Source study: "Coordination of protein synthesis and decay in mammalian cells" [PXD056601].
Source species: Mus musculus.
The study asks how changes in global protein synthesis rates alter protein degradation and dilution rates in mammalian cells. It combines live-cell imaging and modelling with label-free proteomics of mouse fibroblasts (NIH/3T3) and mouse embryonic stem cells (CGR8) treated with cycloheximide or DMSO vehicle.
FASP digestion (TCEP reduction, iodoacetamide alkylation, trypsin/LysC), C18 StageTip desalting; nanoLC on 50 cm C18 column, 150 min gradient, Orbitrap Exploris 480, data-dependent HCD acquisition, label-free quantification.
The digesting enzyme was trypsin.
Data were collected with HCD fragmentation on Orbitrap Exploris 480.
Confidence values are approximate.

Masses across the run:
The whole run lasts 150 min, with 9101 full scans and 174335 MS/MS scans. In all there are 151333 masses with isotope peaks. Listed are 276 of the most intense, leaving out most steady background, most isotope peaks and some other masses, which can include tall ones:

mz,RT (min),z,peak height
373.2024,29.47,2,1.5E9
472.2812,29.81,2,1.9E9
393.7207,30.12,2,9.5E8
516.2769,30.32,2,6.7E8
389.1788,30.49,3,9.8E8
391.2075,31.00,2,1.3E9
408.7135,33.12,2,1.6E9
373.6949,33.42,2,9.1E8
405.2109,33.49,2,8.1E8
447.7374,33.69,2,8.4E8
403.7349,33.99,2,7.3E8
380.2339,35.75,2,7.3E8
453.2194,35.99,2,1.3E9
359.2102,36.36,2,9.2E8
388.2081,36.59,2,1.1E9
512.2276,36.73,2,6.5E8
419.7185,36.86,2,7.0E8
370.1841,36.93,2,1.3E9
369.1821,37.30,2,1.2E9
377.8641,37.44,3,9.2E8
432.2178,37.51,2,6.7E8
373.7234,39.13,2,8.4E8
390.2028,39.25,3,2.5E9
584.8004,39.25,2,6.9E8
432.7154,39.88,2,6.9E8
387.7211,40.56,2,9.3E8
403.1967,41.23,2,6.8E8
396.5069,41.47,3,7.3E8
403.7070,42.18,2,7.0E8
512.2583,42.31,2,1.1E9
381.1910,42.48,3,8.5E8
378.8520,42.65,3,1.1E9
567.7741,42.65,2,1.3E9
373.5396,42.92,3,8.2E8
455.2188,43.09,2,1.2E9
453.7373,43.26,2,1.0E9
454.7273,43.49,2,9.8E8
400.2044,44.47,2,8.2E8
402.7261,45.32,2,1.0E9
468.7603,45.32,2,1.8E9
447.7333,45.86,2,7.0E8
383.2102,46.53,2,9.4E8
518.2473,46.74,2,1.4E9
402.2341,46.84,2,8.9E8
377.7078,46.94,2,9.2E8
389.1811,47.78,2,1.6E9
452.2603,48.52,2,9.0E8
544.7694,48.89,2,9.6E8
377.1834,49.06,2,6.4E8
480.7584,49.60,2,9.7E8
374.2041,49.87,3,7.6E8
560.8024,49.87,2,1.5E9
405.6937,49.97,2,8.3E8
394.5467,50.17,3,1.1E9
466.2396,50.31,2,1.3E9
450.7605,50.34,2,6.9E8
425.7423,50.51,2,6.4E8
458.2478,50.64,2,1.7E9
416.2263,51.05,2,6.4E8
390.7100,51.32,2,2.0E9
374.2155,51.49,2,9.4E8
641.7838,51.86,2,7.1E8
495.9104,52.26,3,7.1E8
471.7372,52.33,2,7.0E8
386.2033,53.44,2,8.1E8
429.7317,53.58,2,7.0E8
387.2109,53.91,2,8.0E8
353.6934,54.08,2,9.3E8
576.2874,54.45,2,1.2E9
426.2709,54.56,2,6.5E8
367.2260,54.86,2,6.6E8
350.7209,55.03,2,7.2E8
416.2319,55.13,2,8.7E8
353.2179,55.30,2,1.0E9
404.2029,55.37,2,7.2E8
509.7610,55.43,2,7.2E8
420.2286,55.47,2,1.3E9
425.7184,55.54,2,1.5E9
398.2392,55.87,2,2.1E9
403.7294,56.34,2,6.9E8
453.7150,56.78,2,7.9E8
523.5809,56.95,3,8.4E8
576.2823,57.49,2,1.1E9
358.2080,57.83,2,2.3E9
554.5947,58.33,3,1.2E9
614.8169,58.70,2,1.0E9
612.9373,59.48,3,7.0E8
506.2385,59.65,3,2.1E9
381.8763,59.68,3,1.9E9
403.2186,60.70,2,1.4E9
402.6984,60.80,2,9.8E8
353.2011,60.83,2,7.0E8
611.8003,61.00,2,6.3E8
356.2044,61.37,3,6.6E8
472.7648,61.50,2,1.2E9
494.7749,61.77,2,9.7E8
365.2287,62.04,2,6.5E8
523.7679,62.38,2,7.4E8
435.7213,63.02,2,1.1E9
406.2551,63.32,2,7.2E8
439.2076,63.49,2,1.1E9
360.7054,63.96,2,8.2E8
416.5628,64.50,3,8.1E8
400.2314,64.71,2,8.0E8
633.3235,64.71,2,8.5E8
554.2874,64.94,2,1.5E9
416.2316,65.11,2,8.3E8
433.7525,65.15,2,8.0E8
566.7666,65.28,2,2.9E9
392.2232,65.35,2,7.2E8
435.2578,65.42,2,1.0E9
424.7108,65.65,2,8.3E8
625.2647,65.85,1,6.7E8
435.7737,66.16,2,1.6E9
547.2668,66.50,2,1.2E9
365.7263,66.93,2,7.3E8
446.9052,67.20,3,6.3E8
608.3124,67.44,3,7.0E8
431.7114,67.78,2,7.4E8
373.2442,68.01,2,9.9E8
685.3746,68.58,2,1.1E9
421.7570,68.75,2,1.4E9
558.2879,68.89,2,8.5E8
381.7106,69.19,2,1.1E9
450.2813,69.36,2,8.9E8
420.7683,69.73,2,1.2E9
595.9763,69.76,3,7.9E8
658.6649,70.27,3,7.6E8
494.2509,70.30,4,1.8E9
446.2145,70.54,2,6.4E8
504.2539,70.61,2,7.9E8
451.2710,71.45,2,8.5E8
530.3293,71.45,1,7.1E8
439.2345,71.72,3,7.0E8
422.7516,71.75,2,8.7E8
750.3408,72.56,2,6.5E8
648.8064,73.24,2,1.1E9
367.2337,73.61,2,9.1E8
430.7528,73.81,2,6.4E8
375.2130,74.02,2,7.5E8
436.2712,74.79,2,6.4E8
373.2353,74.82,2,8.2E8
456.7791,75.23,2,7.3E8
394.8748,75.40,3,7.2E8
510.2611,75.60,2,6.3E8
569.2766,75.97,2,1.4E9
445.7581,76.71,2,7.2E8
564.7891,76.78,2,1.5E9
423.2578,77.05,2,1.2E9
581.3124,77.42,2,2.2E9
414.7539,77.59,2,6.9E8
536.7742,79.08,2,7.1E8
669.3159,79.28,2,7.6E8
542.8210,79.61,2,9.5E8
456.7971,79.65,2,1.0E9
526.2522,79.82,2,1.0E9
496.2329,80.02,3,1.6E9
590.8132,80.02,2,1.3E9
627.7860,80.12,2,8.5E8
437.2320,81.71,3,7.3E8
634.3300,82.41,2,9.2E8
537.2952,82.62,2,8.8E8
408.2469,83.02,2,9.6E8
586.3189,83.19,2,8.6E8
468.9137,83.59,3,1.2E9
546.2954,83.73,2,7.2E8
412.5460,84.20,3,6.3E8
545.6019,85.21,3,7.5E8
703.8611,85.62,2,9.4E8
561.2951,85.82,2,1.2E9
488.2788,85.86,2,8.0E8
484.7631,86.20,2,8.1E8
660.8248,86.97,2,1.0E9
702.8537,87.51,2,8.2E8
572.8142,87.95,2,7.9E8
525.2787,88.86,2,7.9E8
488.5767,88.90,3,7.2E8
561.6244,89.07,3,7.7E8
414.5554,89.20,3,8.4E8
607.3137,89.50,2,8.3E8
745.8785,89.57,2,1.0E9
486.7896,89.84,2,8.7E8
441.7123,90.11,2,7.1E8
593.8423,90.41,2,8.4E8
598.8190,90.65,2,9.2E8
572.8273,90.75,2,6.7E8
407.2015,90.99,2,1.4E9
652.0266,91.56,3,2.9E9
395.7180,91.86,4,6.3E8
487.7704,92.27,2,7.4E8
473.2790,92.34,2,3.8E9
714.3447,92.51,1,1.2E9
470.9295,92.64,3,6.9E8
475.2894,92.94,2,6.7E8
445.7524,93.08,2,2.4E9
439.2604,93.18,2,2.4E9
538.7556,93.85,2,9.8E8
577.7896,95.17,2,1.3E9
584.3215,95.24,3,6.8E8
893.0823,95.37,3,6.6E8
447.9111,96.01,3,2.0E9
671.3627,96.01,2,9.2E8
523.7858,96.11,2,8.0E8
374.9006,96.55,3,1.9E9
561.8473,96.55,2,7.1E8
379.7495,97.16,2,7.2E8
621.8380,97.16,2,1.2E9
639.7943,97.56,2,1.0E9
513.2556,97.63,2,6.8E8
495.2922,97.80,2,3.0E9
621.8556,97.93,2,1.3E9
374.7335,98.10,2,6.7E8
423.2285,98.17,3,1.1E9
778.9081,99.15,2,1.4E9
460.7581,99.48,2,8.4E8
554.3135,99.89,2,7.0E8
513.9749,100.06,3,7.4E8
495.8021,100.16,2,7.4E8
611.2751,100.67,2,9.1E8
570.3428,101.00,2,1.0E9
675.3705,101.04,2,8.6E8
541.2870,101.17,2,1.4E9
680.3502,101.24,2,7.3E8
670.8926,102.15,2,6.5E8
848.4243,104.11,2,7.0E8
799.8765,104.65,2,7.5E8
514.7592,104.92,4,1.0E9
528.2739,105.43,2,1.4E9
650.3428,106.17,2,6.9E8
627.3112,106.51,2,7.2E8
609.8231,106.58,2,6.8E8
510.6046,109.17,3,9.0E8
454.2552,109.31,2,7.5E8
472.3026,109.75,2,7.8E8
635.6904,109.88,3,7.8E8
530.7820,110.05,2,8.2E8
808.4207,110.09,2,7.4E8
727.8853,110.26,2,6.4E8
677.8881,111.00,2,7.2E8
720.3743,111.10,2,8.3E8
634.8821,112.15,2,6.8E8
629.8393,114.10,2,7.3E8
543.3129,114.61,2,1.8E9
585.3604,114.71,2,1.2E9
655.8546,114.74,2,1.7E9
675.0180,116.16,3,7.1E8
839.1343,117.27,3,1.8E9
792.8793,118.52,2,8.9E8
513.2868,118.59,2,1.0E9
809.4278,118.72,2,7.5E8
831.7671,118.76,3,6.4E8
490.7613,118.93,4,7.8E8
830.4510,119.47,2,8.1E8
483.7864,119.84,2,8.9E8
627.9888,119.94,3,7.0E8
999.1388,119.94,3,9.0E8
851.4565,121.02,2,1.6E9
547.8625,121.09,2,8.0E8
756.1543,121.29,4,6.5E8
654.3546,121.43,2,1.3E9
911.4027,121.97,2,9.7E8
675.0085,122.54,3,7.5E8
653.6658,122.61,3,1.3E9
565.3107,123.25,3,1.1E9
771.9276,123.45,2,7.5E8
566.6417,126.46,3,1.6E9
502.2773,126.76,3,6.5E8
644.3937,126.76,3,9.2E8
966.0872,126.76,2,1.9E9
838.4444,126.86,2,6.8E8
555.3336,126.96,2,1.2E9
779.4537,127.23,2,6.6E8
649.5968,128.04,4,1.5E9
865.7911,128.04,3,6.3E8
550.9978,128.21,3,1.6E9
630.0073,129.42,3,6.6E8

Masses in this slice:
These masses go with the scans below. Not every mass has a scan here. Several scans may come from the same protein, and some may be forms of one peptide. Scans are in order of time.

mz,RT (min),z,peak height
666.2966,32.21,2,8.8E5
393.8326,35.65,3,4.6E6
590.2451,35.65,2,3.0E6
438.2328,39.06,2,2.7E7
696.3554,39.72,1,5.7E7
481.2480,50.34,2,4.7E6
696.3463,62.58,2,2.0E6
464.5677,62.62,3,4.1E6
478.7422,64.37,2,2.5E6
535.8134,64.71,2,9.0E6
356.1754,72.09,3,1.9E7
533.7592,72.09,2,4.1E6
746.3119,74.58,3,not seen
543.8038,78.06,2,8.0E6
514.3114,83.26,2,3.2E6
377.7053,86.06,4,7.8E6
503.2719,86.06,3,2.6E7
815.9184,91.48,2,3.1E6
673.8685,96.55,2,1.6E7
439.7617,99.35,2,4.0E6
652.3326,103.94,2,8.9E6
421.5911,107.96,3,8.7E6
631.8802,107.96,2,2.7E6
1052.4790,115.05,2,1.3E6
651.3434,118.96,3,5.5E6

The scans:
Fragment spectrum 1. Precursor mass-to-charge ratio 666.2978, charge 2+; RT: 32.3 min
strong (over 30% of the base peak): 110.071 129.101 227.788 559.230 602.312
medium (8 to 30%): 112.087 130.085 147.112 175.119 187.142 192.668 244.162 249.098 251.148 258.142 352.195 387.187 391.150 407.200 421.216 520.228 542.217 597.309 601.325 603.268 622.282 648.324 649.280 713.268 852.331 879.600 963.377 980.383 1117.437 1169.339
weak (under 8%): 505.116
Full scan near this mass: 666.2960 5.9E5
Shortlist:
* TLHQAC(+57.02)TDEEK (prob. 99%)
From: Dynein axonemal assembly factor 5 (Dnaaf5, B9EJR8)
What each peak is: [(147.11, "y1 +K"), (520.23, "y4 +DEE"), (391.15, "y6++ +C(+57.02)T"), (852.33, "y7 +A"), (980.38, "y8 +Q"), (1117.44, "y9 +H"), (559.23, "y9++"), (352.20, "b3 +TLH"), (129.10, "y1-H2O"), (130.09, "y1-NH3"), (258.14, "y2-H2O"), (387.19, "y3-H2O"), (603.27, "y5-H2O"), (963.38, "y8-NH3"), (187.14, "a2"), (251.15, "int LH"), (110.07, "H immonium")]

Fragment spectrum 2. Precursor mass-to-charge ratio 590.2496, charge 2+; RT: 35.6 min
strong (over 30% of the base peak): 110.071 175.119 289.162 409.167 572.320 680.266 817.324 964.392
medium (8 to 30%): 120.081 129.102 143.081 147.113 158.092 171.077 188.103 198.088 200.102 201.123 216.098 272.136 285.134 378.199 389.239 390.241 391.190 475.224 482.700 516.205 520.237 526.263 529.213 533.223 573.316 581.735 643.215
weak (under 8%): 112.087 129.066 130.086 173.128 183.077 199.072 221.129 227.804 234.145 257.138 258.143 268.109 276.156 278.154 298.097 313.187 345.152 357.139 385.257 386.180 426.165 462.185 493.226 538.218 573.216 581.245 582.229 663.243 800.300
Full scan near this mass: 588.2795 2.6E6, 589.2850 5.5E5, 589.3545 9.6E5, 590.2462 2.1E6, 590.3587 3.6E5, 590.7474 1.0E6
Shortlist:
* NTFHC(+57.02)ETDR (prob. 90%)
From: Schlafen family member 9 (Slfn9, B1ARD6)
What each peak is: [(175.12, "y1 +R"), (391.19, "y3 +TD"), (520.24, "y4 +E"), (680.27, "y5 +C(+57.02)"), (817.32, "y6 +H"), (409.17, "y6++"), (964.39, "y7 +F"), (482.70, "y7++"), (533.22, "y8++ +T"), (216.10, "b2 +NT"), (158.09, "y1-NH3"), (272.14, "y2-H2O"), (663.24, "y5-NH3"), (800.30, "y6-NH3"), (198.09, "b2-H2O"), (199.07, "b2-NH3"), (345.15, "b3-H2O"), (188.10, "a2"), (581.25, "prec-H2O++"), (581.74, "prec-NH3++"), (257.14, "int FH-CO"), (285.13, "int FH"), (298.10, "int HC(+57.02)"), (386.18, "int TFH"), (110.07, "H immonium"), (112.09, "R-NH3 immonium"), (120.08, "F immonium")]

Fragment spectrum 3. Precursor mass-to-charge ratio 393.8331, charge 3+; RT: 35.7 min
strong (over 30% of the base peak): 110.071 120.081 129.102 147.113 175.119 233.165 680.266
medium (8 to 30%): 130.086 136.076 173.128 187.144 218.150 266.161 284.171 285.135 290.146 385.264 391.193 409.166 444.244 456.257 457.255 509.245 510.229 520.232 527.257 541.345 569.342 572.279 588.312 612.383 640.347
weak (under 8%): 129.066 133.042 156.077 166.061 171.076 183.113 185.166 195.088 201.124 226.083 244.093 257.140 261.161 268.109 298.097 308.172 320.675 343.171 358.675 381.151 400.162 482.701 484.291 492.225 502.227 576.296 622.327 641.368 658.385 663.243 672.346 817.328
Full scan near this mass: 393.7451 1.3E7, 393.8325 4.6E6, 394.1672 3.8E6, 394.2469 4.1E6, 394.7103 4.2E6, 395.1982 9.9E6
The same neutral mass as scan 2, at another charge and at about the same time. The peaks in common include that scan's y1, y3, y4, y5, y6, y6++ and y7++.
Shortlist:
* NTFHC(+57.02)ETDR (prob. 99%)
From: Schlafen family member 9 (Slfn9, B1ARD6)
What each peak is: [(175.12, "y1 +R"), (290.15, "y2 +D"), (391.19, "y3 +T"), (520.23, "y4 +E"), (680.27, "y5 +C(+57.02)"), (817.33, "y6 +H"), (409.17, "y6++"), (482.70, "y7++ +F"), (502.23, "y4-H2O"), (663.24, "y5-NH3"), (400.16, "y6-H2O++"), (110.07, "H immonium"), (120.08, "F immonium"), (133.04, "C(cam) immonium")]

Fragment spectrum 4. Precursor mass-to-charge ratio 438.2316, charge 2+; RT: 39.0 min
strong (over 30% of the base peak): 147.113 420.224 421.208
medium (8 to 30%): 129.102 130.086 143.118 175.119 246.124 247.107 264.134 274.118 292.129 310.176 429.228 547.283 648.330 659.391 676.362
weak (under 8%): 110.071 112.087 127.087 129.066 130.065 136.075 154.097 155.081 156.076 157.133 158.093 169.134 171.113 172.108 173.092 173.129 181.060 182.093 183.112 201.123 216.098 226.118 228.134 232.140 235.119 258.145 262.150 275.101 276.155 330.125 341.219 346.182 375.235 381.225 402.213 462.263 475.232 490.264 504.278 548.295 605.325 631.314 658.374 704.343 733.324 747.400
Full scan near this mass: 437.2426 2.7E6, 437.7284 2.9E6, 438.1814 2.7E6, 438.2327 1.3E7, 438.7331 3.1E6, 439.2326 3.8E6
Shortlist:
* QAATELSR (prob. 90%)
From: RNA polymerase II-associated protein 3 (Rpap3, Q9D706)
What each peak is: [(175.12, "y1 +R"), (262.15, "y2 +S"), (375.24, "y3 +L"), (504.28, "y4 +E"), (605.33, "y5 +T"), (676.36, "y6 +A"), (747.40, "y7 +A"), (158.09, "y1-NH3"), (182.09, "b2-H2O"), (172.11, "a2"), (429.23, "prec-H2O++"), (112.09, "R-NH3 immonium")]

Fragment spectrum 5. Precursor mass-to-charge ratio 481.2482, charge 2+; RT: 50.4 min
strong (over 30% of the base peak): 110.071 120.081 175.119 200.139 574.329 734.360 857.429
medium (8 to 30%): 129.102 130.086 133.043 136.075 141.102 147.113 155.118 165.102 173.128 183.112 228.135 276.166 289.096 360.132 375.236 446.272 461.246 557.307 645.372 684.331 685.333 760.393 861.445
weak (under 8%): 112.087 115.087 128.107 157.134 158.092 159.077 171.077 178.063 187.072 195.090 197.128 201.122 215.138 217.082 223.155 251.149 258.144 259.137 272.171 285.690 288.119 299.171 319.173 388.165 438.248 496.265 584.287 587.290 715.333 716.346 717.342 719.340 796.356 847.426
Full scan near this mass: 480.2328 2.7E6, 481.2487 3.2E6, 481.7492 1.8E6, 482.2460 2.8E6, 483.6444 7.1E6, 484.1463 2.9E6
Shortlist:
* NIC(+57.02)QAVTR (prob. 99%)
From: Schlafen family member 9 (Slfn9, B1ARD6)
What each peak is: [(175.12, "y1 +R"), (276.17, "y2 +T"), (375.24, "y3 +V"), (446.27, "y4 +A"), (574.33, "y5 +Q"), (734.36, "y6 +C(+57.02)"), (228.14, "b2 +NI"), (388.17, "b3 +C(+57.02)"), (158.09, "y1-NH3"), (259.14, "y2-NH3"), (557.31, "y5-NH3"), (716.35, "y6-H2O"), (200.14, "a2"), (299.17, "int QAV"), (360.13, "int C(+57.02)QA"), (112.09, "R-NH3 immonium"), (133.04, "C(cam) immonium")]

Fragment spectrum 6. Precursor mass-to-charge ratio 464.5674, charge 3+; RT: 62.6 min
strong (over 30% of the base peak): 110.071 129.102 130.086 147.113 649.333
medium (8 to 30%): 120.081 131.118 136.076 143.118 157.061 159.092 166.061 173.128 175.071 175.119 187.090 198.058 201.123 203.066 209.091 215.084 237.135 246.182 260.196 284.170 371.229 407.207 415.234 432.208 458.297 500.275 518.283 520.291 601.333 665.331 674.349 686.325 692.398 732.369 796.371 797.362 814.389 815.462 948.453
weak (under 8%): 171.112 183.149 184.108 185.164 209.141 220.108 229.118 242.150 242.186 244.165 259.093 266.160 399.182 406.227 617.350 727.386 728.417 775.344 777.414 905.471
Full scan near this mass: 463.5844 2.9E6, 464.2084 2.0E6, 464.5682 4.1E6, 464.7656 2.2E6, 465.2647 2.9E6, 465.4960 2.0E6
Shortlist:
* SDLKEDSVEELK (prob. 99%)
From: RNA polymerase II-associated protein 3 (Rpap3, Q9D706)
What each peak is: [(147.11, "y1 +K"), (260.20, "y2 +L"), (518.28, "y4 +EE"), (617.35, "y5 +V"), (948.45, "y8 +EDS"), (203.07, "b2 +SD"), (775.34, "b7"), (129.10, "y1-H2O"), (130.09, "y1-NH3"), (242.19, "y2-H2O"), (371.23, "y3-H2O"), (500.28, "y4-H2O"), (175.07, "a2")]
Looks chimeric with: MM(+15.99)EIMTR [z=2] - y1 175.12, y3 407.21, y4 520.29, y5 649.33, y6 796.37

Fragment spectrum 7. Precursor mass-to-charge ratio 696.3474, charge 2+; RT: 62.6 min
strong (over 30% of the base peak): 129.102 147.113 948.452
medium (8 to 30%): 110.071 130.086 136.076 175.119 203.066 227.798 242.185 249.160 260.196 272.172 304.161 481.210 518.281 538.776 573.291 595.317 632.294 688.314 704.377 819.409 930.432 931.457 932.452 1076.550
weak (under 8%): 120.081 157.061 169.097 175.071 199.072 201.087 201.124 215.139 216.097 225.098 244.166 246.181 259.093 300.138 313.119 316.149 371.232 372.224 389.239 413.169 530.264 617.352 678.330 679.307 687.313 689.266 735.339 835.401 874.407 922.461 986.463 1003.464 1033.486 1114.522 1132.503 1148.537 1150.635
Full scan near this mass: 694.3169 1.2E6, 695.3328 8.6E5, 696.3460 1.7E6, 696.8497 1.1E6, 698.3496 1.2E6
Same neutral mass as scan 6, at another charge and at about the same time. The peaks in common include scan 6's b2, y1, y2, y4, y5 and y8.
Shortlist:
* SDLKEDSVEELK (prob. 99%)
From: RNA polymerase II-associated protein 3 (Rpap3, Q9D706)
What each peak is: [(147.11, "y1 +K"), (260.20, "y2 +L"), (389.24, "y3 +E"), (518.28, "y4 +E"), (617.35, "y5 +V"), (704.38, "y6 +S"), (819.41, "y7 +D"), (948.45, "y8 +E"), (1076.55, "y9 +K"), (538.78, "y9++"), (595.32, "y10++ +L"), (203.07, "b2 +SD"), (316.15, "b3 +L"), (573.29, "b5 +KE"), (688.31, "b6 +D"), (874.41, "b8 +SV"), (1003.46, "b9 +E"), (1132.50, "b10 +E"), (129.10, "y1-H2O"), (130.09, "y1-NH3"), (242.19, "y2-H2O"), (371.23, "y3-H2O"), (930.43, "y8-H2O"), (530.26, "y9-NH3++"), (175.07, "a2"), (259.09, "int EE")]

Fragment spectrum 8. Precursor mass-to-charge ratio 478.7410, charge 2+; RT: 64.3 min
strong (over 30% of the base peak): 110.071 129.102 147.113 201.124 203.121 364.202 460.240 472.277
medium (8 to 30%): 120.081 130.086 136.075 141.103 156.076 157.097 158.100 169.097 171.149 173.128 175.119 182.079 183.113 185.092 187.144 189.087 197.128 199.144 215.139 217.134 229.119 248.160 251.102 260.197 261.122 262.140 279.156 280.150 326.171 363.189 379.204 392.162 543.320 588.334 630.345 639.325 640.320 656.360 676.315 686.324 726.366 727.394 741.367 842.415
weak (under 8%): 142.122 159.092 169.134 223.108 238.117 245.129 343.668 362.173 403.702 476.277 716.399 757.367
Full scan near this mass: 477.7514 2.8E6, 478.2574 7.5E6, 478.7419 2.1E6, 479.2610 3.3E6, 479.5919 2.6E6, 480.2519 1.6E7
Shortlist:
* MVSYITDK (prob. 99%)
From: Schlafen family member 9 (Slfn9, B1ARD6)
What each peak is: [(147.11, "y1 +K"), (262.14, "y2 +D"), (363.19, "y3 +T"), (476.28, "y4 +I"), (639.33, "y5 +Y"), (726.37, "y6 +S"), (129.10, "y1-H2O"), (130.09, "y1-NH3"), (203.12, "a2"), (136.08, "Y immonium")]
Looks chimeric with: IDPSAPLDK [z=2] - b2 229.12, b3 326.17, y4 472.28, y6 630.35, y7 727.39

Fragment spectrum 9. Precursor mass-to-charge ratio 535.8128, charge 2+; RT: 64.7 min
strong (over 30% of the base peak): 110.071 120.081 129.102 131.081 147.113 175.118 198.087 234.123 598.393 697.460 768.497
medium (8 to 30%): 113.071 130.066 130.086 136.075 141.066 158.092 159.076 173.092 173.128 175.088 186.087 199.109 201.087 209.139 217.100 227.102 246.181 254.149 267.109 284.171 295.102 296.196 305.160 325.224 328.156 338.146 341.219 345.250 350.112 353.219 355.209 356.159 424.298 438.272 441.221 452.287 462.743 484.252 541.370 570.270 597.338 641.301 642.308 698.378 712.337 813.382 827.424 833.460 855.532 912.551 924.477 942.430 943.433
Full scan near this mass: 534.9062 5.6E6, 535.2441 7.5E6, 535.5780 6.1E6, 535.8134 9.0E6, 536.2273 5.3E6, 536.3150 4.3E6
Shortlist:
* GTGSAVGPVVVK (prob. 99%)
From: Fos-related antigen 2 (Fosl2, P47930)
What each peak is: [(147.11, "y1 +K"), (246.18, "y2 +V"), (345.25, "y3 +V"), (541.37, "y5 +PV"), (598.39, "y6 +G"), (697.46, "y7 +V"), (768.50, "y8 +A"), (855.53, "y9 +S"), (912.55, "y10 +G"), (159.08, "b2 +GT"), (129.10, "y1-H2O"), (130.09, "y1-NH3"), (141.07, "b2-H2O"), (198.09, "b3-H2O"), (356.16, "b5-H2O"), (131.08, "a2"), (254.15, "int VGP"), (296.20, "int PVV"), (353.22, "int VGPV")]
Looks chimeric with: MAEESLETAAEHER [z=3] - y1 175.12, y3 441.22, y5 641.30, y6 712.34, y7 813.38, y8 942.43

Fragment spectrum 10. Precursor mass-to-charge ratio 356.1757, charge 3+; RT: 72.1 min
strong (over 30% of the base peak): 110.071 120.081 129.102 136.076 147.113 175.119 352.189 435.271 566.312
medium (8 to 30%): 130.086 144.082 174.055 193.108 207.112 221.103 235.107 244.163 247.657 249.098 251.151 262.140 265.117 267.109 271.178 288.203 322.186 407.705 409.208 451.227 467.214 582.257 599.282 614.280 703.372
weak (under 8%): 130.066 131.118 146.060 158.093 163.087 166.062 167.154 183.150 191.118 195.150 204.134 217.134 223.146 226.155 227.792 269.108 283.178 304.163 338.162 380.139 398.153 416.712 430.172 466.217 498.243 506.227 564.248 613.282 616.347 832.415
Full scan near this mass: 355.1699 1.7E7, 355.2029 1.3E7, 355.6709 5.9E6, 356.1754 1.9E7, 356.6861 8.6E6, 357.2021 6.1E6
Shortlist:
* AYEHMFLR (prob. 99%)
From: Schlafen family member 9 (Slfn9, B1ARD6)
What each peak is: [(175.12, "y1 +R"), (288.20, "y2 +L"), (435.27, "y3 +F"), (566.31, "y4 +M"), (703.37, "y5 +H"), (352.19, "y5++"), (832.42, "y6 +E"), (416.71, "y6++"), (498.24, "y7++ +Y"), (235.11, "b2 +AY"), (158.09, "y1-NH3"), (271.18, "y2-NH3"), (407.71, "y6-H2O++"), (207.11, "a2"), (249.10, "int EH-H2O"), (267.11, "int EH"), (269.11, "int HM"), (430.17, "int YEH"), (110.07, "H immonium"), (120.08, "F immonium"), (136.08, "Y immonium")]

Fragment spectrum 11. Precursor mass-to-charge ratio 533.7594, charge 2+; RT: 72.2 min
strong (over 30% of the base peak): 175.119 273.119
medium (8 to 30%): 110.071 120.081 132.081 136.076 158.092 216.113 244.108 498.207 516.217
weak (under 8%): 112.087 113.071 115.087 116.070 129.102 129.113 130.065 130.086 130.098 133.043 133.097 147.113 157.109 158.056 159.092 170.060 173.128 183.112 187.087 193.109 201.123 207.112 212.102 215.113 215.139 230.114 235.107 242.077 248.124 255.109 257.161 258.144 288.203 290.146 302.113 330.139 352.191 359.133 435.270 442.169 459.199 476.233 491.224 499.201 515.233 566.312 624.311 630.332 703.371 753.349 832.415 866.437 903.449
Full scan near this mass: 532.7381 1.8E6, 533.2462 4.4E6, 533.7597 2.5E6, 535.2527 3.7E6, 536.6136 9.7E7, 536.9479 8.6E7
Same neutral mass as scan 10, at another charge and at about the same time. The peaks in common include scan 10's b2, y1, y2, y3, y4, y5, y5++ and y6.
Shortlist:
* AYEHMFLR (prob. 99%)
From: Schlafen family member 9 (Slfn9, B1ARD6)
What each peak is: [(175.12, "y1 +R"), (288.20, "y2 +L"), (435.27, "y3 +F"), (566.31, "y4 +M"), (703.37, "y5 +H"), (352.19, "y5++"), (832.42, "y6 +E"), (235.11, "b2 +AY"), (157.11, "y1-H2O"), (158.09, "y1-NH3"), (207.11, "a2"), (110.07, "H immonium"), (112.09, "R-NH3 immonium"), (120.08, "F immonium"), (129.11, "R immonium"), (136.08, "Y immonium")]

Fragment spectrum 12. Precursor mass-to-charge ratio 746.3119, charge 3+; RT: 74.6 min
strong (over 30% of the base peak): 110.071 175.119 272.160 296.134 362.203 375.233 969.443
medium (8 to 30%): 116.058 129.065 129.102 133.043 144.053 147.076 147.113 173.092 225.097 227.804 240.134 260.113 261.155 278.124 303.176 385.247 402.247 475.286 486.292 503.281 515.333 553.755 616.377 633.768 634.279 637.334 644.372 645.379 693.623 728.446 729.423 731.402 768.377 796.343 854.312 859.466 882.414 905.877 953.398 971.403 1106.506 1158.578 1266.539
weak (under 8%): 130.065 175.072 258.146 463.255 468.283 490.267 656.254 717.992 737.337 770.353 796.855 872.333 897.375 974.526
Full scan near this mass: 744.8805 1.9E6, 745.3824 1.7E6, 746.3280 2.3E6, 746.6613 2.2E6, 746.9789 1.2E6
Shortlist:
* ASHMNDESVC(+57.02)HSNMFDSIR (prob. 99%)
From: Schlafen family member 9 (Slfn9, B1ARD6)
What each peak is: [(175.12, "y1 +R"), (375.23, "y3 +SI"), (490.27, "y4 +D"), (637.33, "y5 +F"), (768.38, "y6 +M"), (882.41, "y7 +N"), (969.44, "y8 +S"), (1106.51, "y9 +H"), (553.76, "y9++"), (1266.54, "y10 +C(+57.02)"), (633.77, "y10++"), (905.88, "y15++"), (693.62, "y17+++ +HM"), (296.13, "b3 +ASH"), (656.25, "b6 +MND"), (872.33, "b8 +ES"), (971.40, "b9 +V"), (897.38, "y15-NH3++"), (278.12, "b3-H2O"), (854.31, "b8-H2O"), (225.10, "int SH"), (110.07, "H immonium"), (133.04, "C(cam) immonium")]

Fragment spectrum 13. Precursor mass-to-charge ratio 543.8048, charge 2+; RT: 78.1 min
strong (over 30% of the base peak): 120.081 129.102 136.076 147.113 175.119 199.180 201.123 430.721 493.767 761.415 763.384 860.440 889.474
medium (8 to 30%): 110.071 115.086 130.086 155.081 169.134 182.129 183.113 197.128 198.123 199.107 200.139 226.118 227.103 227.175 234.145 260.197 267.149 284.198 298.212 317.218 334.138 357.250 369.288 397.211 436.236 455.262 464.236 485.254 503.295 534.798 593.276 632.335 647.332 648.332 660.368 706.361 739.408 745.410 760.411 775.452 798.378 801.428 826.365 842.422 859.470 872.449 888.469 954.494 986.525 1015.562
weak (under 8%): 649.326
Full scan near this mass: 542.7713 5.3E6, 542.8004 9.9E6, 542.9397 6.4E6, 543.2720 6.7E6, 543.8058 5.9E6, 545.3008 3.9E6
Shortlist:
* LLPGLETESK (prob. 99%)
From: Dynein axonemal assembly factor 5 (Dnaaf5, B9EJR8)
What each peak is: [(147.11, "y1 +K"), (234.15, "y2 +S"), (464.24, "y4 +TE"), (593.28, "y5 +E"), (706.36, "y6 +L"), (763.38, "y7 +G"), (860.44, "y8 +P"), (430.72, "y8++"), (227.18, "b2 +LL"), (129.10, "y1-H2O"), (130.09, "y1-NH3"), (842.42, "y8-H2O"), (199.18, "a2"), (534.80, "prec-H2O++"), (397.21, "int PGLE")]

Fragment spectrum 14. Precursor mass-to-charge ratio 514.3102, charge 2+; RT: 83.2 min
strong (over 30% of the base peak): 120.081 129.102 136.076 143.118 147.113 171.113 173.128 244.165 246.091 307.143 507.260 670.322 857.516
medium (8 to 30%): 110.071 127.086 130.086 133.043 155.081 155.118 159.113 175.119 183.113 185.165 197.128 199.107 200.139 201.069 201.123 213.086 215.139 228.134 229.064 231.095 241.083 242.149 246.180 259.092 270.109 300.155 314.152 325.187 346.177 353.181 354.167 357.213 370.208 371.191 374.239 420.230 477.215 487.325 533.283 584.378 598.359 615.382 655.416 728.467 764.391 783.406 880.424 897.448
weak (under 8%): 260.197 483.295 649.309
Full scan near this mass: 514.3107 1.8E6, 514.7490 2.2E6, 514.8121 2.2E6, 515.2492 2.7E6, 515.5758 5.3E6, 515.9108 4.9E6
Shortlist:
* AVELQLQVK (prob. 99%)
From: RNA polymerase II-associated protein 3 (Rpap3, Q9D706)
What each peak is: [(147.11, "y1 +K"), (246.18, "y2 +V"), (374.24, "y3 +Q"), (487.33, "y4 +L"), (244.17, "y4++"), (615.38, "y5 +Q"), (728.47, "y6 +L"), (857.52, "y7 +E"), (171.11, "b2 +AV"), (300.16, "b3 +E"), (129.10, "y1-H2O"), (130.09, "y1-NH3"), (357.21, "y3-NH3"), (598.36, "y5-NH3"), (143.12, "a2"), (353.18, "int ELQ-H2O"), (370.21, "int QLQ"), (371.19, "int ELQ"), (483.30, "int LQLQ")]
Looks chimeric with: MNLYSLC(+57.02)K [z=2] - b2 246.09, y2 307.14, y3 420.23, y4 507.26, y5 670.32, y6 783.41, y7 897.45

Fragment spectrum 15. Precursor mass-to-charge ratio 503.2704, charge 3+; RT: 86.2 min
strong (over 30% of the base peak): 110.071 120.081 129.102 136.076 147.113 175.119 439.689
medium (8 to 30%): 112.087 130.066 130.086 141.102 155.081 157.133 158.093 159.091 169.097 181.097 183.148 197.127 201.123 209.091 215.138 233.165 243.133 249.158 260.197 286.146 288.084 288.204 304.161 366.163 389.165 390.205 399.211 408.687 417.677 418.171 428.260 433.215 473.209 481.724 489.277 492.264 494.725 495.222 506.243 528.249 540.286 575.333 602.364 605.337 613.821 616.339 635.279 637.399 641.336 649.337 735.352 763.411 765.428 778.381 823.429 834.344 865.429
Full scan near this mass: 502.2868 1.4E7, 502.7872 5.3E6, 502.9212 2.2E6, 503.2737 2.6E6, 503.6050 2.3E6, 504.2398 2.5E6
Shortlist:
* LPAFTLSHLESHR (prob. 99%)
From: BOS complex subunit NCLN (Ncln, Q8VCM8)
What each peak is: [(175.12, "y1 +R"), (399.21, "y3 +SH"), (528.25, "y4 +E"), (641.34, "y5 +L"), (778.38, "y6 +H"), (865.43, "y7 +S"), (433.22, "y7++"), (540.29, "y9++ +TL"), (613.82, "y10++ +F"), (649.34, "y11++ +A"), (158.09, "y1-NH3"), (183.15, "a2"), (110.07, "H immonium"), (112.09, "R-NH3 immonium"), (120.08, "F immonium")]

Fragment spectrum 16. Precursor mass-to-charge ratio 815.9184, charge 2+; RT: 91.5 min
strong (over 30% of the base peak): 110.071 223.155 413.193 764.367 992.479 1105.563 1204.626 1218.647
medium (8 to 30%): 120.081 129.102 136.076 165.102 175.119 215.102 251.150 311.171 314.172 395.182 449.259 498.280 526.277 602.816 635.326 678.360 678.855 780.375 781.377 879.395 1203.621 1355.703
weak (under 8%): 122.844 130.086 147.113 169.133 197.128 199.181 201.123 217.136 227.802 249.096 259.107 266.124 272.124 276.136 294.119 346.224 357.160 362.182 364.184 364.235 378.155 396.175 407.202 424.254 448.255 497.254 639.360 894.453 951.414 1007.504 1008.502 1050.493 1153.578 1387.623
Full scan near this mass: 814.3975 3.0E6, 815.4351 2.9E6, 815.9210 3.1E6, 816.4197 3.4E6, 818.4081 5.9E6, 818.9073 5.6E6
Shortlist:
* FQHIIIDEAQNFR (prob. 99%)
From: Schlafen family member 9 (Slfn9, B1ARD6)
What each peak is: [(175.12, "y1 +R"), (635.33, "y5"), (764.37, "y6 +E"), (879.40, "y7 +D"), (992.48, "y8 +I"), (1105.56, "y9 +I"), (1218.65, "y10 +I"), (1355.70, "y11 +H"), (678.36, "y11++"), (276.14, "b2 +FQ"), (413.19, "b3 +H"), (526.28, "b4 +I"), (639.36, "b5 +I"), (259.11, "b2-NH3"), (395.18, "b3-H2O"), (498.28, "a4"), (223.16, "int HI-CO"), (251.15, "int HI"), (266.12, "int QH"), (364.24, "int HII"), (110.07, "H immonium"), (120.08, "F immonium")]

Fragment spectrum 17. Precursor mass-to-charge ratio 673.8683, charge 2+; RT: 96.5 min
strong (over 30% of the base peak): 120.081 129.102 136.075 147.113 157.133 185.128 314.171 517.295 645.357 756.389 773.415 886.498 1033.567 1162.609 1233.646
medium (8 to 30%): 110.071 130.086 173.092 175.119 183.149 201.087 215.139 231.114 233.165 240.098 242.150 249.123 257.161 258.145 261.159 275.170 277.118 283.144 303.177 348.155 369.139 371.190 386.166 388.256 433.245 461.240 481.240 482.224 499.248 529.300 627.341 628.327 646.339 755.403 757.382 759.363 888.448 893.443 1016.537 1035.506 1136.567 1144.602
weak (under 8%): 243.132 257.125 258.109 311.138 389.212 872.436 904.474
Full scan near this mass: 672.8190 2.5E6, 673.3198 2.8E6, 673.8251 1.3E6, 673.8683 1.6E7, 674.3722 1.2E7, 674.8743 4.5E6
Shortlist:
* IAEFLQQELQK (prob. 99%)
From: Schlafen family member 9 (Slfn9, B1ARD6)
What each peak is: [(147.11, "y1 +K"), (275.17, "y2 +Q"), (388.26, "y3 +L"), (517.30, "y4 +E"), (645.36, "y5 +Q"), (773.42, "y6 +Q"), (886.50, "y7 +L"), (1033.57, "y8 +F"), (1162.61, "y9 +E"), (1233.65, "y10 +A"), (185.13, "b2 +IA"), (314.17, "b3 +E"), (461.24, "b4 +F"), (129.10, "y1-H2O"), (130.09, "y1-NH3"), (257.16, "y2-H2O"), (258.15, "y2-NH3"), (627.34, "y5-H2O"), (628.33, "y5-NH3"), (755.40, "y6-H2O"), (756.39, "y6-NH3"), (1016.54, "y8-NH3"), (1144.60, "y9-H2O"), (157.13, "a2"), (433.25, "a4"), (173.09, "int AE-CO"), (201.09, "int AE"), (215.14, "int EL-CO"), (233.17, "int FL-CO"), (240.10, "int QE-H2O"), (242.15, "int LQ"), (243.13, "int EL"), (249.12, "int EF-CO"), (257.13, "int QQ"), (258.11, "int QE"), (261.16, "int FL"), (277.12, "int EF"), (348.16, "int AEF"), (371.19, "int QEL"), (386.17, "int QQE"), (499.25, "int LQQE"), (120.08, "F immonium")]

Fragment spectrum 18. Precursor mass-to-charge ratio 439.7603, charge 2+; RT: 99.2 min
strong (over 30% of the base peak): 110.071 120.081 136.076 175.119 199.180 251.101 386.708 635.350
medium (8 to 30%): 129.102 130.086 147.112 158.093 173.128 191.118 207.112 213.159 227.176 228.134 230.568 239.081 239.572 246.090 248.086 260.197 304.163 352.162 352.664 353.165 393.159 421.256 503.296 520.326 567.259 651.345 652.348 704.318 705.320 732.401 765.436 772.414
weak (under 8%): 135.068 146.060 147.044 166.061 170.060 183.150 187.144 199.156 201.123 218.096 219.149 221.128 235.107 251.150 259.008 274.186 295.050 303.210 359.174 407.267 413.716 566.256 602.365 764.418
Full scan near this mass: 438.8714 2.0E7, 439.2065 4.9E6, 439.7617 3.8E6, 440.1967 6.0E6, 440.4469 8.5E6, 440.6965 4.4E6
Shortlist:
* IINMFLK (prob. 98%)
From: Dynein axonemal assembly factor 5 (Dnaaf5, B9EJR8)
What each peak is: [(147.11, "y1 +K"), (260.20, "y2 +L"), (407.27, "y3 +F"), (652.35, "y5 +NM"), (765.44, "y6 +I"), (227.18, "b2 +II"), (732.40, "b6"), (129.10, "y1-H2O"), (130.09, "y1-NH3"), (199.18, "a2"), (359.17, "int INM"), (393.16, "int NMF"), (120.08, "F immonium")]

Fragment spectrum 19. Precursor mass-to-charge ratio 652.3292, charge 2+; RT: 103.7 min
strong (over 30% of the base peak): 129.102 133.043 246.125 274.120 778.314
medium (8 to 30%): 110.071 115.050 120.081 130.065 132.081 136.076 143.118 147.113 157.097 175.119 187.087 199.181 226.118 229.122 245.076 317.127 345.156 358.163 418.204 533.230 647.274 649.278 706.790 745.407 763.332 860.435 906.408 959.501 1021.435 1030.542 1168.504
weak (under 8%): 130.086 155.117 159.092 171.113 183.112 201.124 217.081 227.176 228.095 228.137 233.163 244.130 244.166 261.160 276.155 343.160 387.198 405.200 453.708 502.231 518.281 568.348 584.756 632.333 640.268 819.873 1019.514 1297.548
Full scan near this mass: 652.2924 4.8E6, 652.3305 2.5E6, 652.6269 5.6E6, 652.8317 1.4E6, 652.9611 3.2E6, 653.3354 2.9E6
Shortlist:
* SWAVDLNLEEK (prob. 99%)
From: Schlafen family member 9 (Slfn9, B1ARD6)
What each peak is: [(147.11, "y1 +K"), (276.16, "y2 +E"), (405.20, "y3 +E"), (518.28, "y4 +L"), (745.41, "y6 +LN"), (860.44, "y7 +D"), (959.50, "y8 +V"), (1030.54, "y9 +A"), (274.12, "b2 +SW"), (345.16, "b3 +A"), (129.10, "y1-H2O"), (130.09, "y1-NH3"), (246.13, "a2"), (343.16, "int DLN"), (159.09, "W immonium")]

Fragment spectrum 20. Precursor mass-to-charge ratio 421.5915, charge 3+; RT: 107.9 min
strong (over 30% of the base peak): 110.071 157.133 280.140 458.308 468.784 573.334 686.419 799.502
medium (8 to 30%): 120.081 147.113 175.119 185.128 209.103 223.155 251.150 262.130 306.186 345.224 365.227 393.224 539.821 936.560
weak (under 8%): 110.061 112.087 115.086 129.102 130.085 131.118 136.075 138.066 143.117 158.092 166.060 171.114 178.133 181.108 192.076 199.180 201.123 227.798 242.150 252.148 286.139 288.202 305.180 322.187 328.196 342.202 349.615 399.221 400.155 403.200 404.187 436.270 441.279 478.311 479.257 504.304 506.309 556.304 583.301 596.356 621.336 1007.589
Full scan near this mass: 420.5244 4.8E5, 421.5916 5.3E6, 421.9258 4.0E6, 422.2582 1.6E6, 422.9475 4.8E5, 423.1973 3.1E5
Shortlist:
* ALAAHLLDLGLR (prob. 99%)
From: Dynein axonemal assembly factor 5 (Dnaaf5, B9EJR8)
What each peak is: [(175.12, "y1 +R"), (288.20, "y2 +L"), (345.22, "y3 +G"), (458.31, "y4 +L"), (573.33, "y5 +D"), (686.42, "y6 +L"), (799.50, "y7 +L"), (936.56, "y8 +H"), (468.78, "y8++"), (1007.59, "y9 +A"), (504.30, "y9++"), (539.82, "y10++ +A"), (185.13, "b2 +AL"), (158.09, "y1-NH3"), (328.20, "y3-NH3"), (441.28, "y4-NH3"), (556.30, "y5-NH3"), (157.13, "a2"), (143.12, "int LG-CO"), (171.11, "int LG"), (181.11, "int AH-CO"), (209.10, "int AH"), (223.16, "int HL-CO"), (251.15, "int HL"), (280.14, "int AAH"), (286.14, "int DLG"), (322.19, "int AHL"), (342.20, "int LLD"), (393.22, "int LAAH"), (399.22, "int LDLG"), (479.26, "int HLLD"), (110.07, "H immonium"), (112.09, "R-NH3 immonium")]

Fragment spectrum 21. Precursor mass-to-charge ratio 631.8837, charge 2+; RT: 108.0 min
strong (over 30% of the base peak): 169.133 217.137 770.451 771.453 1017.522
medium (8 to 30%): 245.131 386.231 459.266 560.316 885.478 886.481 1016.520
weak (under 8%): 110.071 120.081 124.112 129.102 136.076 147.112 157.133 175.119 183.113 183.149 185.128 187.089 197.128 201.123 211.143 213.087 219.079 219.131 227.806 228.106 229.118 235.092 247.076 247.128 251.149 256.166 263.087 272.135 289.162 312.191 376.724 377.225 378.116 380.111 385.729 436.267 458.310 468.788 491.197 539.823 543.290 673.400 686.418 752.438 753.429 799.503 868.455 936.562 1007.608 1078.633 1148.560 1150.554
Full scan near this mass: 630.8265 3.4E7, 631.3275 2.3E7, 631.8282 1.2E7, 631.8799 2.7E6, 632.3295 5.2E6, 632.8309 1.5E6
The same neutral mass as scan 20, at another charge and at about the same time. Recurring here: scan 20's y1, y4, y6, y7, y8, y8++, y9 and y10++.
Shortlist:
* ALAAHLLDLGLR (prob. 90%)
From: Dynein axonemal assembly factor 5 (Dnaaf5, B9EJR8)
What each peak is: [(175.12, "y1 +R"), (458.31, "y4 +LGL"), (686.42, "y6 +LD"), (799.50, "y7 +L"), (936.56, "y8 +H"), (468.79, "y8++"), (1007.61, "y9 +A"), (1078.63, "y10 +A"), (539.82, "y10++"), (185.13, "b2 +AL"), (256.17, "b3 +A"), (157.13, "a2"), (110.07, "H immonium")]

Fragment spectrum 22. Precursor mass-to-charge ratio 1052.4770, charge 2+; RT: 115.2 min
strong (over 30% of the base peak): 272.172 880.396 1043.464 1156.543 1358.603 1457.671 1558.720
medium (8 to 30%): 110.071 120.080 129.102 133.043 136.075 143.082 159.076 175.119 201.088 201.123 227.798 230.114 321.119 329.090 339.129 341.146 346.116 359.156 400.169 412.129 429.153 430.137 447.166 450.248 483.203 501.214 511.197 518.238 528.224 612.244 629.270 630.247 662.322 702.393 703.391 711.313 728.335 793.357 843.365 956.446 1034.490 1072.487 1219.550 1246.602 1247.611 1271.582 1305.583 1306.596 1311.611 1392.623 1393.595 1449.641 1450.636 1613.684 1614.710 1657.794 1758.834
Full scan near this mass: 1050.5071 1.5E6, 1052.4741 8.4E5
Shortlist:
* QGC(+57.02)TVTVSDLYSMNFEPR (prob. 99%)
From: Ribosyldihydronicotinamide dehydrogenase [quinone] (Nqo2, Q9JI75)
What each peak is: [(175.12, "y1 +R"), (272.17, "y2 +P"), (662.32, "y5 +NFE"), (793.36, "y6 +M"), (880.40, "y7 +S"), (1043.46, "y8 +Y"), (1156.54, "y9 +L"), (1271.58, "y10 +D"), (1358.60, "y11 +S"), (1457.67, "y12 +V"), (1558.72, "y13 +T"), (1657.79, "y14 +V"), (1758.83, "y15 +T"), (346.12, "b3 +QGC(+57.02)"), (447.17, "b4 +T"), (329.09, "b3-NH3"), (429.15, "b4-H2O"), (430.14, "b4-NH3"), (528.22, "b5-H2O"), (629.27, "b6-H2O"), (630.25, "b6-NH3"), (728.34, "b7-H2O"), (201.12, "int TV"), (120.08, "F immonium"), (133.04, "C(cam) immonium"), (136.08, "Y immonium")]

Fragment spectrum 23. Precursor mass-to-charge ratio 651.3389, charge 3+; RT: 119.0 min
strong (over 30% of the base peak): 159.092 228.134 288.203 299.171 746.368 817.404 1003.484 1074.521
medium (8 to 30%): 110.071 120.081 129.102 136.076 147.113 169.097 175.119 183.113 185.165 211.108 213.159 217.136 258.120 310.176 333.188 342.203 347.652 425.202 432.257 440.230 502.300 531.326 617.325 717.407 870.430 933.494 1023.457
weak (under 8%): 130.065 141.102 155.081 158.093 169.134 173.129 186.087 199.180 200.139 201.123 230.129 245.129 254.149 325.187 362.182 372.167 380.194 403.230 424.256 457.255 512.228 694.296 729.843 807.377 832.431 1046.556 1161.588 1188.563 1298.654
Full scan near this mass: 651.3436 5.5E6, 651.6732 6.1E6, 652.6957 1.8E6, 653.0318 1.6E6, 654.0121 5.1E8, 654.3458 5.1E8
Shortlist:
* VLPAIC(+57.02)HDITDWVVGTR (prob. 99%)
From: Dynein axonemal assembly factor 5 (Dnaaf5, B9EJR8)
What each peak is: [(175.12, "y1 +R"), (333.19, "y3 +GT"), (432.26, "y4 +V"), (531.33, "y5 +V"), (717.41, "y6 +W"), (832.43, "y7 +D"), (1046.56, "y9 +IT"), (1161.59, "y10 +D"), (1298.65, "y11 +H"), (729.84, "y12++ +C(+57.02)"), (870.43, "y15++ +PAI"), (213.16, "b2 +VL"), (158.09, "y1-NH3"), (185.17, "a2"), (694.30, "int PAIC(+57.02)HD"), (110.07, "H immonium"), (159.09, "W immonium")]

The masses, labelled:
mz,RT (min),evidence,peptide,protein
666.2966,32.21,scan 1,TLHQAC(+57.02)TDEEK,Dnaaf5
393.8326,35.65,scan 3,NTFHC(+57.02)ETDR,Slfn9
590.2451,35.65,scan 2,NTFHC(+57.02)ETDR,Slfn9
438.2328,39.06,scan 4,QAATELSR,Rpap3
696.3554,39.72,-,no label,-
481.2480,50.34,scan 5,NIC(+57.02)QAVTR,Slfn9
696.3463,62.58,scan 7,SDLKEDSVEELK,Rpap3
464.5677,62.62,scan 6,SDLKEDSVEELK,Rpap3
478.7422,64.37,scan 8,MVSYITDK,Slfn9
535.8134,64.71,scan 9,GTGSAVGPVVVK,Fosl2
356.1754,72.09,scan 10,AYEHMFLR,Slfn9
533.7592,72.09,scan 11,AYEHMFLR,Slfn9
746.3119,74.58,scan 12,ASHMNDESVC(+57.02)HSNMFDSIR,Slfn9
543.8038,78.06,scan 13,LLPGLETESK,Dnaaf5
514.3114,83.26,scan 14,AVELQLQVK,Rpap3
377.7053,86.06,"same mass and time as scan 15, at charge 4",LPAFTLSHLESHR,Ncln
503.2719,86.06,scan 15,LPAFTLSHLESHR,Ncln
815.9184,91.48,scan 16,FQHIIIDEAQNFR,Slfn9
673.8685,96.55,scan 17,IAEFLQQELQK,Slfn9
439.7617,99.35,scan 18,IINMFLK,Dnaaf5
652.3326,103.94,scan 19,SWAVDLNLEEK,Slfn9
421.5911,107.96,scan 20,ALAAHLLDLGLR,Dnaaf5
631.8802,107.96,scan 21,ALAAHLLDLGLR,Dnaaf5
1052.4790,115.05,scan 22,QGC(+57.02)TVTVSDLYSMNFEPR,Nqo2
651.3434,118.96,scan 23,VLPAIC(+57.02)HDITDWVVGTR,Dnaaf5

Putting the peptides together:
- Scans 1, 13, 18, 20, 21 and 23: 5 peptides of Dynein axonemal assembly factor 5 (Dnaaf5, B9EJR8). These scans cover residues 31-40, 92-103, 358-374, 402-412 and 722-728 of its 853 residues.
- Scans 2, 3, 5, 8, 10, 11, 12, 16, 17 and 19: 8 peptides of Schlafen family member 9 (Slfn9, B1ARD6). These scans cover residues 444-454, 618-626, 644-651, 664-676, 739-749, 789-796, 822-829 and 837-855 of its 910 residues.
- Scans 4, 6, 7 and 14: 3 peptides of RNA polymerase II-associated protein 3 (Rpap3, Q9D706). These scans cover residues 7-15, 387-394 and 644-655 of its 660 residues.